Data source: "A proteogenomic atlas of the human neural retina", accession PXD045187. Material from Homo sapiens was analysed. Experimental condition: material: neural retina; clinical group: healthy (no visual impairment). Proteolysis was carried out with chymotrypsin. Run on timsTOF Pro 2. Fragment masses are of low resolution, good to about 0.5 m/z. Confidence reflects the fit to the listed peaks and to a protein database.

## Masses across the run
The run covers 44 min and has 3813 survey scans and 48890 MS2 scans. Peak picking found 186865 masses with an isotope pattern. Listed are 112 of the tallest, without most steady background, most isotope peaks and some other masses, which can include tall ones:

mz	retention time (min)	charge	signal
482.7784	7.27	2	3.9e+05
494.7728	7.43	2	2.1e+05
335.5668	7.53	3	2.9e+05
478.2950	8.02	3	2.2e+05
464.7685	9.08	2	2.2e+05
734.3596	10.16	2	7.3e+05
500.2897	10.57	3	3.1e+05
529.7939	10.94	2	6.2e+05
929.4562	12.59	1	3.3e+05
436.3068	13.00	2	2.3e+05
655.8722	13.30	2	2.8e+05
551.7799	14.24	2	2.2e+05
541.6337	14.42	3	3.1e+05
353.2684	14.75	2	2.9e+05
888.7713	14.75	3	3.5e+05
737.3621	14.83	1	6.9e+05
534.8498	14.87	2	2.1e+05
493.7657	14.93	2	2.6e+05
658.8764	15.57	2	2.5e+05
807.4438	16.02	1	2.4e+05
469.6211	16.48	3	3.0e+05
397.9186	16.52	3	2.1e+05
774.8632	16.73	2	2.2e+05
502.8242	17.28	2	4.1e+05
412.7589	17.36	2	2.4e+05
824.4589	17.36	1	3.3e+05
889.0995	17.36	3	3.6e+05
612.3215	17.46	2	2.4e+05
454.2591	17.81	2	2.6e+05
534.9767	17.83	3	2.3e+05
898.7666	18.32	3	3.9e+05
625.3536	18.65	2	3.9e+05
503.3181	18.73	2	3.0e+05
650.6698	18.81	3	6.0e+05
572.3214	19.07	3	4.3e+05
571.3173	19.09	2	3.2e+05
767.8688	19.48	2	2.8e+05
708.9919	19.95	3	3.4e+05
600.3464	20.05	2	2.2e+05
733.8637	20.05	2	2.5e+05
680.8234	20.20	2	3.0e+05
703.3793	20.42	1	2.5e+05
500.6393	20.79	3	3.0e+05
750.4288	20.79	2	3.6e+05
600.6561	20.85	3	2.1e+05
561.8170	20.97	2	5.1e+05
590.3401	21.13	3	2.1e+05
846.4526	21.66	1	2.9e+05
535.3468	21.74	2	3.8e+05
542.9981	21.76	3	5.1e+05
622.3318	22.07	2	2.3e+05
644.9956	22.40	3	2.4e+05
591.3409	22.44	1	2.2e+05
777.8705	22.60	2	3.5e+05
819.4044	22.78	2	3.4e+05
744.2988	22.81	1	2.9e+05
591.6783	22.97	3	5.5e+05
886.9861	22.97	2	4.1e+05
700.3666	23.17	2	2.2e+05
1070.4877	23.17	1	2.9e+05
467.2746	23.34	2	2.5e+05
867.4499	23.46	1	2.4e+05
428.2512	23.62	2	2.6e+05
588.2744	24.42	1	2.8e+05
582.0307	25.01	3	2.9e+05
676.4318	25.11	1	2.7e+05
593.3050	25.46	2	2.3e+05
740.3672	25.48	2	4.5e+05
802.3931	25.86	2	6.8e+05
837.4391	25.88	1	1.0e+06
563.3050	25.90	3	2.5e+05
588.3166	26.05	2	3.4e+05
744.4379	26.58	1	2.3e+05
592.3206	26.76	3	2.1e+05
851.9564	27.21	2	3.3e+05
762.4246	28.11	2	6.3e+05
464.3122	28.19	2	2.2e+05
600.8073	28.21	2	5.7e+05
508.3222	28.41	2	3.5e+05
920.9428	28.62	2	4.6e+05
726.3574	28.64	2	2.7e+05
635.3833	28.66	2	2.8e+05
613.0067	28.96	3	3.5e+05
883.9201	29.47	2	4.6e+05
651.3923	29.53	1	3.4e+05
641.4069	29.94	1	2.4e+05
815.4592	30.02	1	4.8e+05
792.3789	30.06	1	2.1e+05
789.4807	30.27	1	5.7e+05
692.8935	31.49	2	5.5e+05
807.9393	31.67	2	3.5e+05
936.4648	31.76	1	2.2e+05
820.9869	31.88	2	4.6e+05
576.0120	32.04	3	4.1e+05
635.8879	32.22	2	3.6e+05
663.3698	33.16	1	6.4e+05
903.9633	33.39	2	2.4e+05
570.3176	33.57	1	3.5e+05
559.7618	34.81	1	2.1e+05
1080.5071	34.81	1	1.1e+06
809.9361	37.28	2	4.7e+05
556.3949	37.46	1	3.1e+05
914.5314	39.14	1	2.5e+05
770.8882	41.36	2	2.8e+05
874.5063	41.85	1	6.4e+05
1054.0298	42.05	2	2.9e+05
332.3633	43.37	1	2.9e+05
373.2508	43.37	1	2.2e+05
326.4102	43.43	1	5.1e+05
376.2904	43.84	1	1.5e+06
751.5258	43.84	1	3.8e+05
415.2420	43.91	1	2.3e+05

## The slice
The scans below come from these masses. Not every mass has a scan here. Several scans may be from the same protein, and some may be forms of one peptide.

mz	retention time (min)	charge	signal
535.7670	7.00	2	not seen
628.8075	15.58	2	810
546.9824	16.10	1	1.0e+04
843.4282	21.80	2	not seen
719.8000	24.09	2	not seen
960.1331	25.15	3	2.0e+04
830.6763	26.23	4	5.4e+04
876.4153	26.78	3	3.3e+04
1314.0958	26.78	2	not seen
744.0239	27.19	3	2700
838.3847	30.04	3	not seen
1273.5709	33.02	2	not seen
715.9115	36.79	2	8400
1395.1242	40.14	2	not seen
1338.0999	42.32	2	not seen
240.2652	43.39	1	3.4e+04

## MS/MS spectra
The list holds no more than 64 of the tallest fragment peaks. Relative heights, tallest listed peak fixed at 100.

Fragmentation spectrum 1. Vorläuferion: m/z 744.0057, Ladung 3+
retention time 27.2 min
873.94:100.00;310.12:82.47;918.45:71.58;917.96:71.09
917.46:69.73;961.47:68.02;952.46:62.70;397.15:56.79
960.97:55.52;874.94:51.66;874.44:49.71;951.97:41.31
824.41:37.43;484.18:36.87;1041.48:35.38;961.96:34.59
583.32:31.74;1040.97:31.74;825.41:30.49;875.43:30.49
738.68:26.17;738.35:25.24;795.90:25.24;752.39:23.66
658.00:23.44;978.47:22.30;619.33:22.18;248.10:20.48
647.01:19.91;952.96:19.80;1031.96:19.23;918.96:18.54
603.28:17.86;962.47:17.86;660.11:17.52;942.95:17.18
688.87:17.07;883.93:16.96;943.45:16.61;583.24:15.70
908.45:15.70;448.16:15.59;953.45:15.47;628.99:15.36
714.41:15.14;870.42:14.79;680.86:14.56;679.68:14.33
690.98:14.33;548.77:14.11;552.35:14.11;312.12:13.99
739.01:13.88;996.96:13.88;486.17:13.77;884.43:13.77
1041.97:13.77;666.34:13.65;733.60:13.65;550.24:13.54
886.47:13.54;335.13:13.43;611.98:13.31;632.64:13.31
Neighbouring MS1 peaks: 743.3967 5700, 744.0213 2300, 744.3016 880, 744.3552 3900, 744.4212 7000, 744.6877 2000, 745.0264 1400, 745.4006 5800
Possible identities:
1. WGTKIKDAMIC(+57.02)AGASGVSSC(+57.02)M 99%
Labelled peaks: 310.12 (y2); 397.15 (y3); 484.18 (y4); 583.32 (y5); 943.45 (y18(2+)); 714.41 (b6); 752.39 (b14(2+)); 795.90 (b15(2+)); 824.41 (b16(2+)); 550.24 (b16(3+)); 873.94 (b17(2+)); 917.46 (b18(2+)); 960.97 (b19(2+)); 1041.48 (b20(2+)); 738.35 (precursor-18(3+))

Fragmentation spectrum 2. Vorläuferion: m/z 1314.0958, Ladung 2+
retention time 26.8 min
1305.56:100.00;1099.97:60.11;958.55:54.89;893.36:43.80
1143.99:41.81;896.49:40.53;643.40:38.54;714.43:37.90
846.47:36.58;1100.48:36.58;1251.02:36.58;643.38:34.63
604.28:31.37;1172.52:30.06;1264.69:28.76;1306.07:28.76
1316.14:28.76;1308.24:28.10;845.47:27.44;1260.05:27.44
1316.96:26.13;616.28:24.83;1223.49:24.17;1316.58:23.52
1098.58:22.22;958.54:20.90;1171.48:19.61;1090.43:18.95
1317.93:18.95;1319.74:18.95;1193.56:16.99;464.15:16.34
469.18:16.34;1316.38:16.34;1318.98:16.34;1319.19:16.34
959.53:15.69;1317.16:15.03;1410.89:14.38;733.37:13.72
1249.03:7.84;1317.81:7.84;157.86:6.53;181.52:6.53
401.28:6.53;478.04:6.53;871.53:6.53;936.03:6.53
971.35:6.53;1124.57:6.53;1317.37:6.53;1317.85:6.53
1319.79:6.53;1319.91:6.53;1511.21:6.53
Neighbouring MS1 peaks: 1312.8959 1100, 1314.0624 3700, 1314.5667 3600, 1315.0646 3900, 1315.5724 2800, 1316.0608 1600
Possible identities:
1. GTKIKDAMIC(+57.02)AGASGVSSC(+57.02)MGDSGGPL 90%
Labelled peaks: 733.37 (y8); 893.36 (y9); 1223.49 (y13); 643.40 (b6); 714.43 (b7); 845.47 (b8); 958.55 (b9); 1099.97 (b22(2+)); 1100.48 (b10-18); 1172.52 (b11-17); 1306.07 (precursor-17(2+)); 959.53 (b9 isotope)

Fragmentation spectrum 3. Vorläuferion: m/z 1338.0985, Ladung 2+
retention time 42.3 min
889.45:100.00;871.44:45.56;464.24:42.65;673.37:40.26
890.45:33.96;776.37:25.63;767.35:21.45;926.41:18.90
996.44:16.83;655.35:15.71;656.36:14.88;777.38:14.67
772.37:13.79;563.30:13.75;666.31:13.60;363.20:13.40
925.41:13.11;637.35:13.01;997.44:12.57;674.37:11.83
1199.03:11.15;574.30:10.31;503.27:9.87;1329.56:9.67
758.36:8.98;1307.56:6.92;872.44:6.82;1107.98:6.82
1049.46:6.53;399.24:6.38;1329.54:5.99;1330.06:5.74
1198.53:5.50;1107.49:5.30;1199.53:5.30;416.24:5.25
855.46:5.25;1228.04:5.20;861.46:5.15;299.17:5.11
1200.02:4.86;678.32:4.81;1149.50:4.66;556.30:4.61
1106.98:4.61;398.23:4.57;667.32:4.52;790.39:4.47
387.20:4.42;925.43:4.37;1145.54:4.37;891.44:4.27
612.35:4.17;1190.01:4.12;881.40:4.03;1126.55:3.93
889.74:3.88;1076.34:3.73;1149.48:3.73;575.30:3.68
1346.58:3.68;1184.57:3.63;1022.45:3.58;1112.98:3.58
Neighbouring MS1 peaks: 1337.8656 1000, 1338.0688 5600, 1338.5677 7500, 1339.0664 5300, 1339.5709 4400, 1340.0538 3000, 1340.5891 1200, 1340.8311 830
Possible identities:
1. SQTVSAVCLPSASDDFAAGTTCVTTGW 99%
Labelled peaks: 363.20 (y3); 464.24 (y4); 563.30 (y5); 666.31 (y6); 767.35 (y7); 925.41 (y9); 996.44 (y10); 416.24 (b4); 503.27 (b5); 574.30 (b6); 673.37 (b7); 776.37 (b8); 889.45 (b9); 1346.58 (b14); 1049.46 (y11-18); 299.17 (b3-18); 398.23 (b4-18); 399.24 (b4-17); 556.30 (b6-18); 655.35 (b7-18); 758.36 (b8-18); 871.44 (b9-18); 1126.55 (b12-18); 861.46 (a9); 575.30 (b6 isotope); 667.32 (y6 isotope); 674.37 (b7 isotope); 777.38 (b8 isotope); 997.44 (y10 isotope)

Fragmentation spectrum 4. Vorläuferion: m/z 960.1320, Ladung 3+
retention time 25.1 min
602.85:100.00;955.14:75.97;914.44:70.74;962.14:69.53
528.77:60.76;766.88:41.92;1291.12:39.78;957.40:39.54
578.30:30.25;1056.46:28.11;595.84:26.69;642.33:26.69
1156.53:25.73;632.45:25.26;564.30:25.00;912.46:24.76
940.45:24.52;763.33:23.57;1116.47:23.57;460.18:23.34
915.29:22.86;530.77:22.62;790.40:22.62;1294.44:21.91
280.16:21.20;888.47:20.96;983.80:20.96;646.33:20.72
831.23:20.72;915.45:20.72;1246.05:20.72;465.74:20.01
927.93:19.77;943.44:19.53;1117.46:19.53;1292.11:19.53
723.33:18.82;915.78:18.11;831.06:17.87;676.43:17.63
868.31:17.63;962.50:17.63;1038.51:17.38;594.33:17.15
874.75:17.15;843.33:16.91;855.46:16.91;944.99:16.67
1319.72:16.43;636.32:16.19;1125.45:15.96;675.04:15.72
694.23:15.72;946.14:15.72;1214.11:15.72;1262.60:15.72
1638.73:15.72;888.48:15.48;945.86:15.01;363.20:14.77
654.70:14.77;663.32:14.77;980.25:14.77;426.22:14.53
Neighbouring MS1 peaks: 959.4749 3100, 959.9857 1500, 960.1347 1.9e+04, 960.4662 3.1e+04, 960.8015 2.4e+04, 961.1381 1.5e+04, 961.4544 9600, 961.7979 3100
Possible identities:
1. HC(+57.02)GVTTSDVVVAGEFDQGSSSEKIQKL 90%
Labelled peaks: 602.85 (y11(2+)); 1319.72 (y12); 912.46 (y17(2+)); 1262.60 (y24(2+)); 1291.12 (y25(2+)); 957.40 (b9); 1056.46 (b10); 528.77 (b10(2+)); 578.30 (b11(2+)); 642.33 (b13(2+)); 1125.45 (b22(2+)); 1246.05 (b24(2+)); 831.23 (b24(3+)); 280.16 (b2-18); 1038.51 (b10-18); 1116.47 (b22-18(2+)); 426.22 (a4); 914.44 (y26(3+) or y8-18)

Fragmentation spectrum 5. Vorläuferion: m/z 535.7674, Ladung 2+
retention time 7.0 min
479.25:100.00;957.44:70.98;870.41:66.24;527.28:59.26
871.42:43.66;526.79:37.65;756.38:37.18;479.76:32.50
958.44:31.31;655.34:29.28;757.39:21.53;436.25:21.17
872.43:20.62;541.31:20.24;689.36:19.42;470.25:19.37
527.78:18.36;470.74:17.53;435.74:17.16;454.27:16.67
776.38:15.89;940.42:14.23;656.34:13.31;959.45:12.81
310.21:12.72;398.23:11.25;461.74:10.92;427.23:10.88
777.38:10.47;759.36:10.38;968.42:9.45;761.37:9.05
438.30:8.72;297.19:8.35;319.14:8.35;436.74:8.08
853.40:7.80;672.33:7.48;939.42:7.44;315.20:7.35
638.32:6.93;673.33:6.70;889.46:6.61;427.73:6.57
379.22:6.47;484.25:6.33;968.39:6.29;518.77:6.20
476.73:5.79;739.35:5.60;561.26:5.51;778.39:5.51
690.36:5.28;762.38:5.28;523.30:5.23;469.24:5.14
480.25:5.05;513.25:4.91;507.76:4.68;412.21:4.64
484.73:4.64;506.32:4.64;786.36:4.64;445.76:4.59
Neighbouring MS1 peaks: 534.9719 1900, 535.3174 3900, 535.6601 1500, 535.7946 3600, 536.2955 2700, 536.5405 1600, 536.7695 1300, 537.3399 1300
Possible identities:
1. LSNTNCKKY 99%
Labelled peaks: 310.21 (y2); 438.30 (y3); 541.31 (y4); 655.34 (y5); 756.38 (y6); 870.41 (y7); 435.74 (y7(2+)); 957.44 (y8); 479.25 (y8(2+)); 315.20 (b3); 761.37 (b7); 889.46 (b8); 523.30 (y4-18); 638.32 (y5-17); 739.35 (y6-17); 853.40 (y7-17); 939.42 (y8-18); 940.42 (y8-17); 297.19 (b3-18); 398.23 (b4-18); 513.25 (b5-17); 526.79 (precursor-18(2+)); 656.34 (y5 isotope); 757.39 (y6 isotope); 762.38 (b7 isotope); 871.42 (y7 isotope); 958.44 (y8 isotope)

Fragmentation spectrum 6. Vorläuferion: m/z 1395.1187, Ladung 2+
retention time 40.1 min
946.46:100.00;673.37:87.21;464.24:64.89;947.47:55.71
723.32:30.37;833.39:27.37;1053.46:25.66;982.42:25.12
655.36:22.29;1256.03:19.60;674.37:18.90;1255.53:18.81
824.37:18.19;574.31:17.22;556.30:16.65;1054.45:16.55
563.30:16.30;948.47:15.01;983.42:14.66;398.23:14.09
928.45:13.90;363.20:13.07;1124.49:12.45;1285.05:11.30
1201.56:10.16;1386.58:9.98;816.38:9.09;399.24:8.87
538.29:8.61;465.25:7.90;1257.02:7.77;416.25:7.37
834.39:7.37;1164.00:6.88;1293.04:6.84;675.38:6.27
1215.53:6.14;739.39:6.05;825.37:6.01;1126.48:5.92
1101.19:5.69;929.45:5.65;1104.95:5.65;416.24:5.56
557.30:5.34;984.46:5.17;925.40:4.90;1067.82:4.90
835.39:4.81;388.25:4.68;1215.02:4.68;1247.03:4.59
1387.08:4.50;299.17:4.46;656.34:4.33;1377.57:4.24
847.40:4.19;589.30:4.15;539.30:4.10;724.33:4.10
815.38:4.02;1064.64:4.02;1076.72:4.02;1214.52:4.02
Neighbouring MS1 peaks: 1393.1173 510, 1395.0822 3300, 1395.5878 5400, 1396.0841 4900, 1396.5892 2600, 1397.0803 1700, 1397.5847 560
Against scan 3, the neutral mass is about 114.04 Da heavier. The peaks in common include scan 3's b4, b6, b7, y3, y4 and y5.
Possible identities:
1. SQTVSAVC(+57.02)LPSASDDFAAGTTC(+57.02)VTTGW 99%
Labelled peaks: 363.20 (y3); 464.24 (y4); 563.30 (y5); 723.32 (y6); 824.37 (y7); 925.40 (y8); 982.42 (y9); 1053.46 (y10); 1124.49 (y11); 416.25 (b4); 574.31 (b6); 673.37 (b7); 833.39 (b8); 946.46 (b9); 1201.56 (b12); 299.17 (b3-18); 398.23 (b4-18); 556.30 (b6-18); 655.36 (b7-18); 815.38 (b8-18); 816.38 (b8-17); 928.45 (b9-18); 388.25 (a4); 465.25 (y4 isotope); 674.37 (b7 isotope); 724.33 (y6 isotope); 825.37 (y7 isotope); 834.39 (b8 isotope); 947.47 (b9 isotope); 983.42 (y9 isotope); 1054.45 (y10 isotope)

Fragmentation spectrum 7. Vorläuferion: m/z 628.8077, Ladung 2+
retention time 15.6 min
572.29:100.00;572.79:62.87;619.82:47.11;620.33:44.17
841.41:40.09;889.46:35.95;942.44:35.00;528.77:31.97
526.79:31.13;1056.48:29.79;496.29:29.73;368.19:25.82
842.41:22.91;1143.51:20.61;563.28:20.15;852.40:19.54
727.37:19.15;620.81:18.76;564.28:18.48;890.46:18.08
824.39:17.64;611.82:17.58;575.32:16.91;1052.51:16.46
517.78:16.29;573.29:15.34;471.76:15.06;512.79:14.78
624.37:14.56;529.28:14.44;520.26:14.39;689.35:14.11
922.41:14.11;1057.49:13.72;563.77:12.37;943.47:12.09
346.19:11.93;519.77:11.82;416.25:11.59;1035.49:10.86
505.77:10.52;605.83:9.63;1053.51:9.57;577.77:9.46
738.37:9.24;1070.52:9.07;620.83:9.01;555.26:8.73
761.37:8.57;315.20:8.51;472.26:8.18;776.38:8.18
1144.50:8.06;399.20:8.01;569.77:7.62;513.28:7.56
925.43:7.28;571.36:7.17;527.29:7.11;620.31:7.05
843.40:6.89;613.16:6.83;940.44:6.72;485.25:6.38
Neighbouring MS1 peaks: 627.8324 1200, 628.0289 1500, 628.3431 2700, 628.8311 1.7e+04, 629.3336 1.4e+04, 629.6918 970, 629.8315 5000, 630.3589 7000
Against scan 5, the neutral mass is about 186.08 Da heavier. Recurring here: that scan's b3, b7 and b8. Moved by the same mass: that scan's y2 to 496.29 (y3 here), y3 to 624.37 (y4 here), y4 to 727.37 (y5 here), y5 to 841.41 (y6 here), y6 to 942.44 (y7 here).
Possible identities:
1. LSNTNCKKYW 99%
Labelled peaks: 368.19 (y2); 496.29 (y3); 624.37 (y4); 727.37 (y5); 841.41 (y6); 942.44 (y7); 471.76 (y7(2+)); 1056.48 (y8); 528.77 (y8(2+)); 1143.51 (y9); 572.29 (y9(2+)); 315.20 (b3); 416.25 (b4); 761.37 (b7); 889.46 (b8); 1052.51 (b9); 526.79 (b9(2+)); 824.39 (y6-17); 925.43 (y7-17); 399.20 (b4-17); 513.28 (b5-17); 1035.49 (b9-17); 619.82 (precursor-18(2+)); 842.41 (y6 isotope); 890.46 (b8 isotope); 943.47 (y7 isotope); 1053.51 (b9 isotope); 1057.49 (y8 isotope); 1144.50 (y9 isotope)

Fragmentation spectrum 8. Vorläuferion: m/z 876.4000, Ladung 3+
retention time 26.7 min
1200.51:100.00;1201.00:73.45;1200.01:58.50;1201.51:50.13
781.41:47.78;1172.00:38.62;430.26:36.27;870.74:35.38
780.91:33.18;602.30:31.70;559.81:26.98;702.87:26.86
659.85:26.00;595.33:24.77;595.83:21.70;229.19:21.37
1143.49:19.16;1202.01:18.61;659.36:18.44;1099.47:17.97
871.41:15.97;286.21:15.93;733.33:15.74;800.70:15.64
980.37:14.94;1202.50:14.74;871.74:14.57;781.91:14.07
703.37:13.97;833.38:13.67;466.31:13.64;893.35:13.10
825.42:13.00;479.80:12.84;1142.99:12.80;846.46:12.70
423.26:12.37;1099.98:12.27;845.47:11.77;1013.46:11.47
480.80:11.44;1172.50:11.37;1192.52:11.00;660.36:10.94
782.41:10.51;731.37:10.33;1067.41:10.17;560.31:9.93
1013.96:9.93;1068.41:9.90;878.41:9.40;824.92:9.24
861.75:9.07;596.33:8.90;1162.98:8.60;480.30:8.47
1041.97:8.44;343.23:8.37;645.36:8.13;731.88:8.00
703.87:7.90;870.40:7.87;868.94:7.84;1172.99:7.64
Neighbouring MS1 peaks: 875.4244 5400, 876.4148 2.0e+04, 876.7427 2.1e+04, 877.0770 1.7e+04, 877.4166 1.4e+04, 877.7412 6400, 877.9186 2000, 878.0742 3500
Same neutral mass as scan 2, at another charge and at about the same time. The peaks in common include scan 2's b8, b22(2+), y8 and y9.
Possible identities:
1. GTKIKDAMIC(+57.02)AGASGVSSC(+57.02)MGDSGGPL 99%
Labelled peaks: 229.19 (y2); 286.21 (y3); 343.23 (y4); 430.26 (y5); 602.30 (y7); 733.33 (y8); 893.35 (y9); 980.37 (y10); 1067.41 (y11); 845.47 (b8); 423.26 (b8(2+)); 479.80 (b9(2+)); 559.81 (b10(2+)); 595.33 (b11(2+)); 659.36 (b13(2+)); 702.87 (b14(2+)); 731.37 (b15(2+)); 780.91 (b16(2+)); 1013.46 (b20(2+)); 1041.97 (b21(2+)); 1099.47 (b22(2+)); 1143.49 (b23(2+)); 1172.00 (b24(2+)); 1200.51 (b25(2+)); 800.70 (b25(3+)); 870.74 (precursor-18(3+))

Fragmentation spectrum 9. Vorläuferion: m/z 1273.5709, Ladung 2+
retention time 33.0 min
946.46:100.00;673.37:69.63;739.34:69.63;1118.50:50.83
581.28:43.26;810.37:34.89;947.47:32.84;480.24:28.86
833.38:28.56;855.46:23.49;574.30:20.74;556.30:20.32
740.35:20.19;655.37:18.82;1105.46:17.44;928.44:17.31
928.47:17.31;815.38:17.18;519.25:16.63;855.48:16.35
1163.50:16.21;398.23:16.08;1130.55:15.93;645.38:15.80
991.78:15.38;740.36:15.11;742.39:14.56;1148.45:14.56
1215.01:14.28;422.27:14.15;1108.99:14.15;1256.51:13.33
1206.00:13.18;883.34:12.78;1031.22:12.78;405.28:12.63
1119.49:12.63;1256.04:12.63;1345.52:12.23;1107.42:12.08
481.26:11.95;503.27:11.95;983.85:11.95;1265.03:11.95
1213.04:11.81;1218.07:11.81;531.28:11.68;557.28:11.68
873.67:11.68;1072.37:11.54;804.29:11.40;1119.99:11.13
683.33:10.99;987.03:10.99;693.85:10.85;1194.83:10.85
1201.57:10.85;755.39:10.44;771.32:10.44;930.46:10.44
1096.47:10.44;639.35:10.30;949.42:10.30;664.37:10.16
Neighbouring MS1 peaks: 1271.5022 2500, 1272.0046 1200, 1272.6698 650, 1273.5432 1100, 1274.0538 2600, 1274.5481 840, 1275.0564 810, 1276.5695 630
Against scan 3, the neutral mass is about 129.06 Da lighter. The peaks in common include scan 3's b5, b6 and b7.
Possible identities:
1. SQTVSAVC(+57.02)LPSASDDFAAGTTC(+57.02)VTT 90%
Labelled peaks: 480.24 (y4); 581.28 (y5); 739.34 (y7); 810.37 (y8); 1345.52 (y13); 503.27 (b5); 574.30 (b6); 673.37 (b7); 833.38 (b8); 946.46 (b9); 1130.55 (b11); 1201.57 (b12); 398.23 (b4-18); 556.30 (b6-18); 655.37 (b7-18); 815.38 (b8-18); 928.44 (b9-18); 645.38 (a7); 481.26 (y4 isotope); 740.35 (y7 isotope); 947.47 (b9 isotope)

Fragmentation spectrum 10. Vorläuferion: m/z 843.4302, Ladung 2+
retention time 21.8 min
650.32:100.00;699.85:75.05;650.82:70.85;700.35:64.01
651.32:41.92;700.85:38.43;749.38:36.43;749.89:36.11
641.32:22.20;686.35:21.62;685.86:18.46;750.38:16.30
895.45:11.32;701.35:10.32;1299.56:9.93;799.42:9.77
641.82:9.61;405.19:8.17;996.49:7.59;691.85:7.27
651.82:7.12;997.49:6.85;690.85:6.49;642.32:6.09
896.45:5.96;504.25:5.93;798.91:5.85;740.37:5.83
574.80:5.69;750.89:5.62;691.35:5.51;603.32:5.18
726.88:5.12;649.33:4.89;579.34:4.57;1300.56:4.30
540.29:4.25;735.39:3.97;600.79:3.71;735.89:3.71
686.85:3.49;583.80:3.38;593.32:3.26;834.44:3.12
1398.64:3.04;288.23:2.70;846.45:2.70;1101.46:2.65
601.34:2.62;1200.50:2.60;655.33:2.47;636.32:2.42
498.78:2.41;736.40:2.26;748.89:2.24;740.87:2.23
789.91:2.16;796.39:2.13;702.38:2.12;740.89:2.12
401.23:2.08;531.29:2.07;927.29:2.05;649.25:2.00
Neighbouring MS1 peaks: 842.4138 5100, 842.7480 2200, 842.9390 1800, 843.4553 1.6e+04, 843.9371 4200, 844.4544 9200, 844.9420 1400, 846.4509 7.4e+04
Possible identities:
1. VVTAAHC(+57.02)GVTTSDVVVA 99%
Labelled peaks: 288.23 (y3); 579.34 (b6); 796.39 (b8); 895.45 (b9); 996.49 (b10); 1299.56 (b13); 650.32 (b13(2+)); 1398.64 (b14); 699.85 (b14(2+)); 749.38 (b15(2+)); 641.32 (b13-18(2+)); 834.44 (precursor-18(2+)); 896.45 (b9 isotope); 1300.56 (b13 isotope)

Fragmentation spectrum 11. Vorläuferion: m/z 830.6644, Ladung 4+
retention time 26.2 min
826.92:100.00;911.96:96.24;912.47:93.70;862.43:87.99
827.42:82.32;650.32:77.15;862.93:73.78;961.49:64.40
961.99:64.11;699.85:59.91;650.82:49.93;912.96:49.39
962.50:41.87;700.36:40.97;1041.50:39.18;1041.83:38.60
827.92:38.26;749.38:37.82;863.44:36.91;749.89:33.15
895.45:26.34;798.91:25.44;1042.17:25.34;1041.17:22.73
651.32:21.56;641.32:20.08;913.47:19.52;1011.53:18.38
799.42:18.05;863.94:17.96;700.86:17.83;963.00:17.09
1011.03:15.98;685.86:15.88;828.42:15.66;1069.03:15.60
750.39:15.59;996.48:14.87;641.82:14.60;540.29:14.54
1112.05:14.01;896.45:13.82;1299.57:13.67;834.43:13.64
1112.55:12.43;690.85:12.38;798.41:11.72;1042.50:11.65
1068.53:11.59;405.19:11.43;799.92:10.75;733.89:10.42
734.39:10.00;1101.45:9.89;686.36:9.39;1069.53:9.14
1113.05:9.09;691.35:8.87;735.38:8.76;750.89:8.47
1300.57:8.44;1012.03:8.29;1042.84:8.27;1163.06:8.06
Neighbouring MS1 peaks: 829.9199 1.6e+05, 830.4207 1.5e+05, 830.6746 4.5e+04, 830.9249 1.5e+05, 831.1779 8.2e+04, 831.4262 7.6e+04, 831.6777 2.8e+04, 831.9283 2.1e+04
Relative to scan 4, the neutral mass is about 441.25 Da heavier. Shared peaks include scan 4's y17(2+). Shifted by that mass, divided by the ion's charge: scan 4's b10(2+) to 749.38 (b15(2+) here), b11(2+) to 798.91 (b16(2+) here).
Possible identities:
1. VVTAAHC(+57.02)GVTTSDVVVAGEFDQGSSSEKIQKL 90%
Labelled peaks: 733.89 (y13(2+)); 862.43 (y16(2+)); 911.96 (y17(2+)); 961.49 (y18(2+)); 1011.53 (y19(2+)); 1069.03 (y20(2+)); 1112.05 (y21(2+)); 1163.06 (y22(2+)); 1041.50 (y30(3+)); 895.45 (b9); 996.48 (b10); 1299.57 (b13); 650.32 (b13(2+)); 699.85 (b14(2+)); 749.38 (b15(2+)); 798.91 (b16(2+)); 834.43 (b17(2+)); 896.45 (b9 isotope); 1300.57 (b13 isotope)

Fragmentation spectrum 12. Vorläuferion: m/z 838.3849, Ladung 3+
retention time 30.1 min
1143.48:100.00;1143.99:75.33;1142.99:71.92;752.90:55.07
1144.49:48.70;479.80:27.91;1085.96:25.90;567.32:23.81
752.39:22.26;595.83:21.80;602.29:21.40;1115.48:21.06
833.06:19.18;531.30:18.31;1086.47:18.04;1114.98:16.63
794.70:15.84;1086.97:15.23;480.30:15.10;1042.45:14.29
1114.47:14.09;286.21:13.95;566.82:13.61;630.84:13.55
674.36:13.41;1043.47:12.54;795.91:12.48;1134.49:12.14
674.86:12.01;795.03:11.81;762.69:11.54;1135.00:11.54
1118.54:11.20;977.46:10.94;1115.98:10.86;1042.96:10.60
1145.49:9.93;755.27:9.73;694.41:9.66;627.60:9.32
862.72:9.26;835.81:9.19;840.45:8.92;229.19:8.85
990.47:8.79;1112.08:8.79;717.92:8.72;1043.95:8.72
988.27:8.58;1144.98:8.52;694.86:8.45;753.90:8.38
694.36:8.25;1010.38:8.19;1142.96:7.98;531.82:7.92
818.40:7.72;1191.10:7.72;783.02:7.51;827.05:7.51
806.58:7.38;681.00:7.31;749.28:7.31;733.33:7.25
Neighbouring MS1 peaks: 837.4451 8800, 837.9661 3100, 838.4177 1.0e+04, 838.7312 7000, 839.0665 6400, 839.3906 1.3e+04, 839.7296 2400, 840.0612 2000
Compared with scan 8, this peptide measures about 114.05 Da lighter. Recurring here: that scan's b9(2+), y2, y3, y7 and y8. Moved by the same mass, divided by the ion's charge: scan 8's b15(2+) to 674.36 (b14(2+) here), b22(2+) to 1042.45, b24(2+) to 1114.98, b25(2+) to 1143.48, b25(3+) to 762.69.
Possible identities:
1. GTKIKDAMICAGASGVSSCMGDSGGPL 99%
Labelled peaks: 229.19 (y2); 286.21 (y3); 602.29 (y7); 733.33 (y8); 1010.38 (y11); 479.80 (b9(2+)); 566.82 (b11(2+)); 630.84 (b13(2+)); 674.36 (b14(2+)); 752.39 (b16(2+)); 1042.45 (b22(2+)); 1085.96 (b23(2+)); 1114.98 (b24(2+)); 1143.48 (b25(2+)); 762.69 (b25(3+)); 795.03 (b26(3+)); 818.40 (y9-18); 1115.48 (b11-17); 531.30 (b10(2+) or b17(3+))

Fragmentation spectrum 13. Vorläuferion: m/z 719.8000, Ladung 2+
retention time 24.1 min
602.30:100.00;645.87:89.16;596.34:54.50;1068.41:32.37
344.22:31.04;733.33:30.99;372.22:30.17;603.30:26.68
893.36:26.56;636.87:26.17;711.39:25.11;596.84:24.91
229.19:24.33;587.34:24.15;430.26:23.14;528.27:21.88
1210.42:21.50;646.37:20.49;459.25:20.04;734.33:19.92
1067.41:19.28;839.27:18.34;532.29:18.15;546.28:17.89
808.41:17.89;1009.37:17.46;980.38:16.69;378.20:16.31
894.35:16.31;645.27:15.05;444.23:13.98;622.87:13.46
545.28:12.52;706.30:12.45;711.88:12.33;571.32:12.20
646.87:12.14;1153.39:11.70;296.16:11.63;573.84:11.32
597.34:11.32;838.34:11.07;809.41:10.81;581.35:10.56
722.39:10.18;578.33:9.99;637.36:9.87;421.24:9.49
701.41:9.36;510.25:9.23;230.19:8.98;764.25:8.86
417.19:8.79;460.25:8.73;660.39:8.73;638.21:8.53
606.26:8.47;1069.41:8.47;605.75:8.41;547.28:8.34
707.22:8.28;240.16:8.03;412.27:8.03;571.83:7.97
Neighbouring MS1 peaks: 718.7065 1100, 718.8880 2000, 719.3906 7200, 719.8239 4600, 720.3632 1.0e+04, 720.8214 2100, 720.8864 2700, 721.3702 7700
Against scan 12, this peptide measures about 1074.55 Da lighter. Recurring here: that scan's y2, y7 and y8.
Possible identities:
1. GASGVSSC(+57.02)MGDSGGPL 99%
Labelled peaks: 229.19 (y2); 430.26 (y5); 545.28 (y6); 602.30 (y7); 733.33 (y8); 893.36 (y9); 980.38 (y10); 1067.41 (y11); 372.22 (b5); 459.25 (b6); 546.28 (b7); 706.30 (b8); 1009.37 (b11); 1153.39 (b13); 1210.42 (b14); 412.27 (y5-18); 528.27 (b7-18); 344.22 (a5); 1068.41 (a12); 547.28 (b7 isotope); 603.30 (y7 isotope)

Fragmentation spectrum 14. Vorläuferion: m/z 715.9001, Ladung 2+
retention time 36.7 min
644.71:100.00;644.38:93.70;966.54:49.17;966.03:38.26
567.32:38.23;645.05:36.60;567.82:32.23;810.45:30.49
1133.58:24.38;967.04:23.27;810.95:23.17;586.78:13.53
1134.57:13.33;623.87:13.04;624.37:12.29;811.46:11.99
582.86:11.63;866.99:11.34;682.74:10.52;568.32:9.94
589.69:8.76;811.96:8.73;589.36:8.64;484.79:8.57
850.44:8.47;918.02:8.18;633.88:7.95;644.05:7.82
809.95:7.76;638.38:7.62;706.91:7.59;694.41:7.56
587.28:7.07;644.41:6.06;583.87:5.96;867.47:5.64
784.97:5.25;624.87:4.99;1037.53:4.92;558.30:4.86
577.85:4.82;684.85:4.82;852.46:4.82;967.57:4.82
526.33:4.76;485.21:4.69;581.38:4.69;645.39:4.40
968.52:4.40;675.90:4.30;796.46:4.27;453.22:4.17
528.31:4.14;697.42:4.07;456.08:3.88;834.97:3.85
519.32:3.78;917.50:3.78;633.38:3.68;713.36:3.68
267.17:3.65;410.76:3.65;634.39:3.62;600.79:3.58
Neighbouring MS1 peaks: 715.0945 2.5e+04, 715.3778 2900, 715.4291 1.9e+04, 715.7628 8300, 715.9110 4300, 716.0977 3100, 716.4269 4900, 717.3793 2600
Possible identities: no reliable match

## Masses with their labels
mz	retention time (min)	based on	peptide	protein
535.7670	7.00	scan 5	LSNTNCKKY	Chymotrypsinogen A (P00766) of Bos taurus, a contaminant
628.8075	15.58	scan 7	LSNTNCKKYW	Chymotrypsinogen A (P00766) of Bos taurus, a contaminant
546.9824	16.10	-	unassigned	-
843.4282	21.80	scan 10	VVTAAHC(+57.02)GVTTSDVVVA	Chymotrypsinogen A (P00766) of Bos taurus, a contaminant
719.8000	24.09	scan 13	GASGVSSC(+57.02)MGDSGGPL	Chymotrypsinogen A (P00766) of Bos taurus (or a close relative), a contaminant
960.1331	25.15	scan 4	HC(+57.02)GVTTSDVVVAGEFDQGSSSEKIQKL	Chymotrypsinogen A (P00766) of Bos taurus, a contaminant
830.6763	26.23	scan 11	VVTAAHC(+57.02)GVTTSDVVVAGEFDQGSSSEKIQKL	Chymotrypsinogen A (P00766) of Bos taurus, a contaminant
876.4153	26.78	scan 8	GTKIKDAMIC(+57.02)AGASGVSSC(+57.02)MGDSGGPL	Chymotrypsinogen A (P00766) of Bos taurus, a contaminant
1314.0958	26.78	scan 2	GTKIKDAMIC(+57.02)AGASGVSSC(+57.02)MGDSGGPL	Chymotrypsinogen A (P00766) of Bos taurus, a contaminant
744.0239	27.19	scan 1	WGTKIKDAMIC(+57.02)AGASGVSSC(+57.02)M	Chymotrypsinogen A (P00766) of Bos taurus, a contaminant
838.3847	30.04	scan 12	GTKIKDAMICAGASGVSSCMGDSGGPL	Chymotrypsinogen A (P00766) of Bos taurus, a contaminant
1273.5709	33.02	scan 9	SQTVSAVC(+57.02)LPSASDDFAAGTTC(+57.02)VTT	Chymotrypsinogen A (P00766) of Bos taurus, a contaminant
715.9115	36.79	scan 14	unassigned	-
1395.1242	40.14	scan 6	SQTVSAVC(+57.02)LPSASDDFAAGTTC(+57.02)VTTGW	Chymotrypsinogen A (P00766) of Bos taurus, a contaminant
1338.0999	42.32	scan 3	SQTVSAVCLPSASDDFAAGTTCVTTGW	Chymotrypsinogen A (P00766) of Bos taurus, a contaminant
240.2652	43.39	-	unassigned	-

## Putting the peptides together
- Scans 1, 2, 3, 4, 5, 6, 7, 8, 9, 10, 11, 12 and 13: 10 peptides of Chymotrypsinogen A (P00766, Bos taurus), a common contaminant. These scans cover residues 52-83, 115-141 and 163-199 of its 245 residues. 1 of the peptides could also come from a close relative.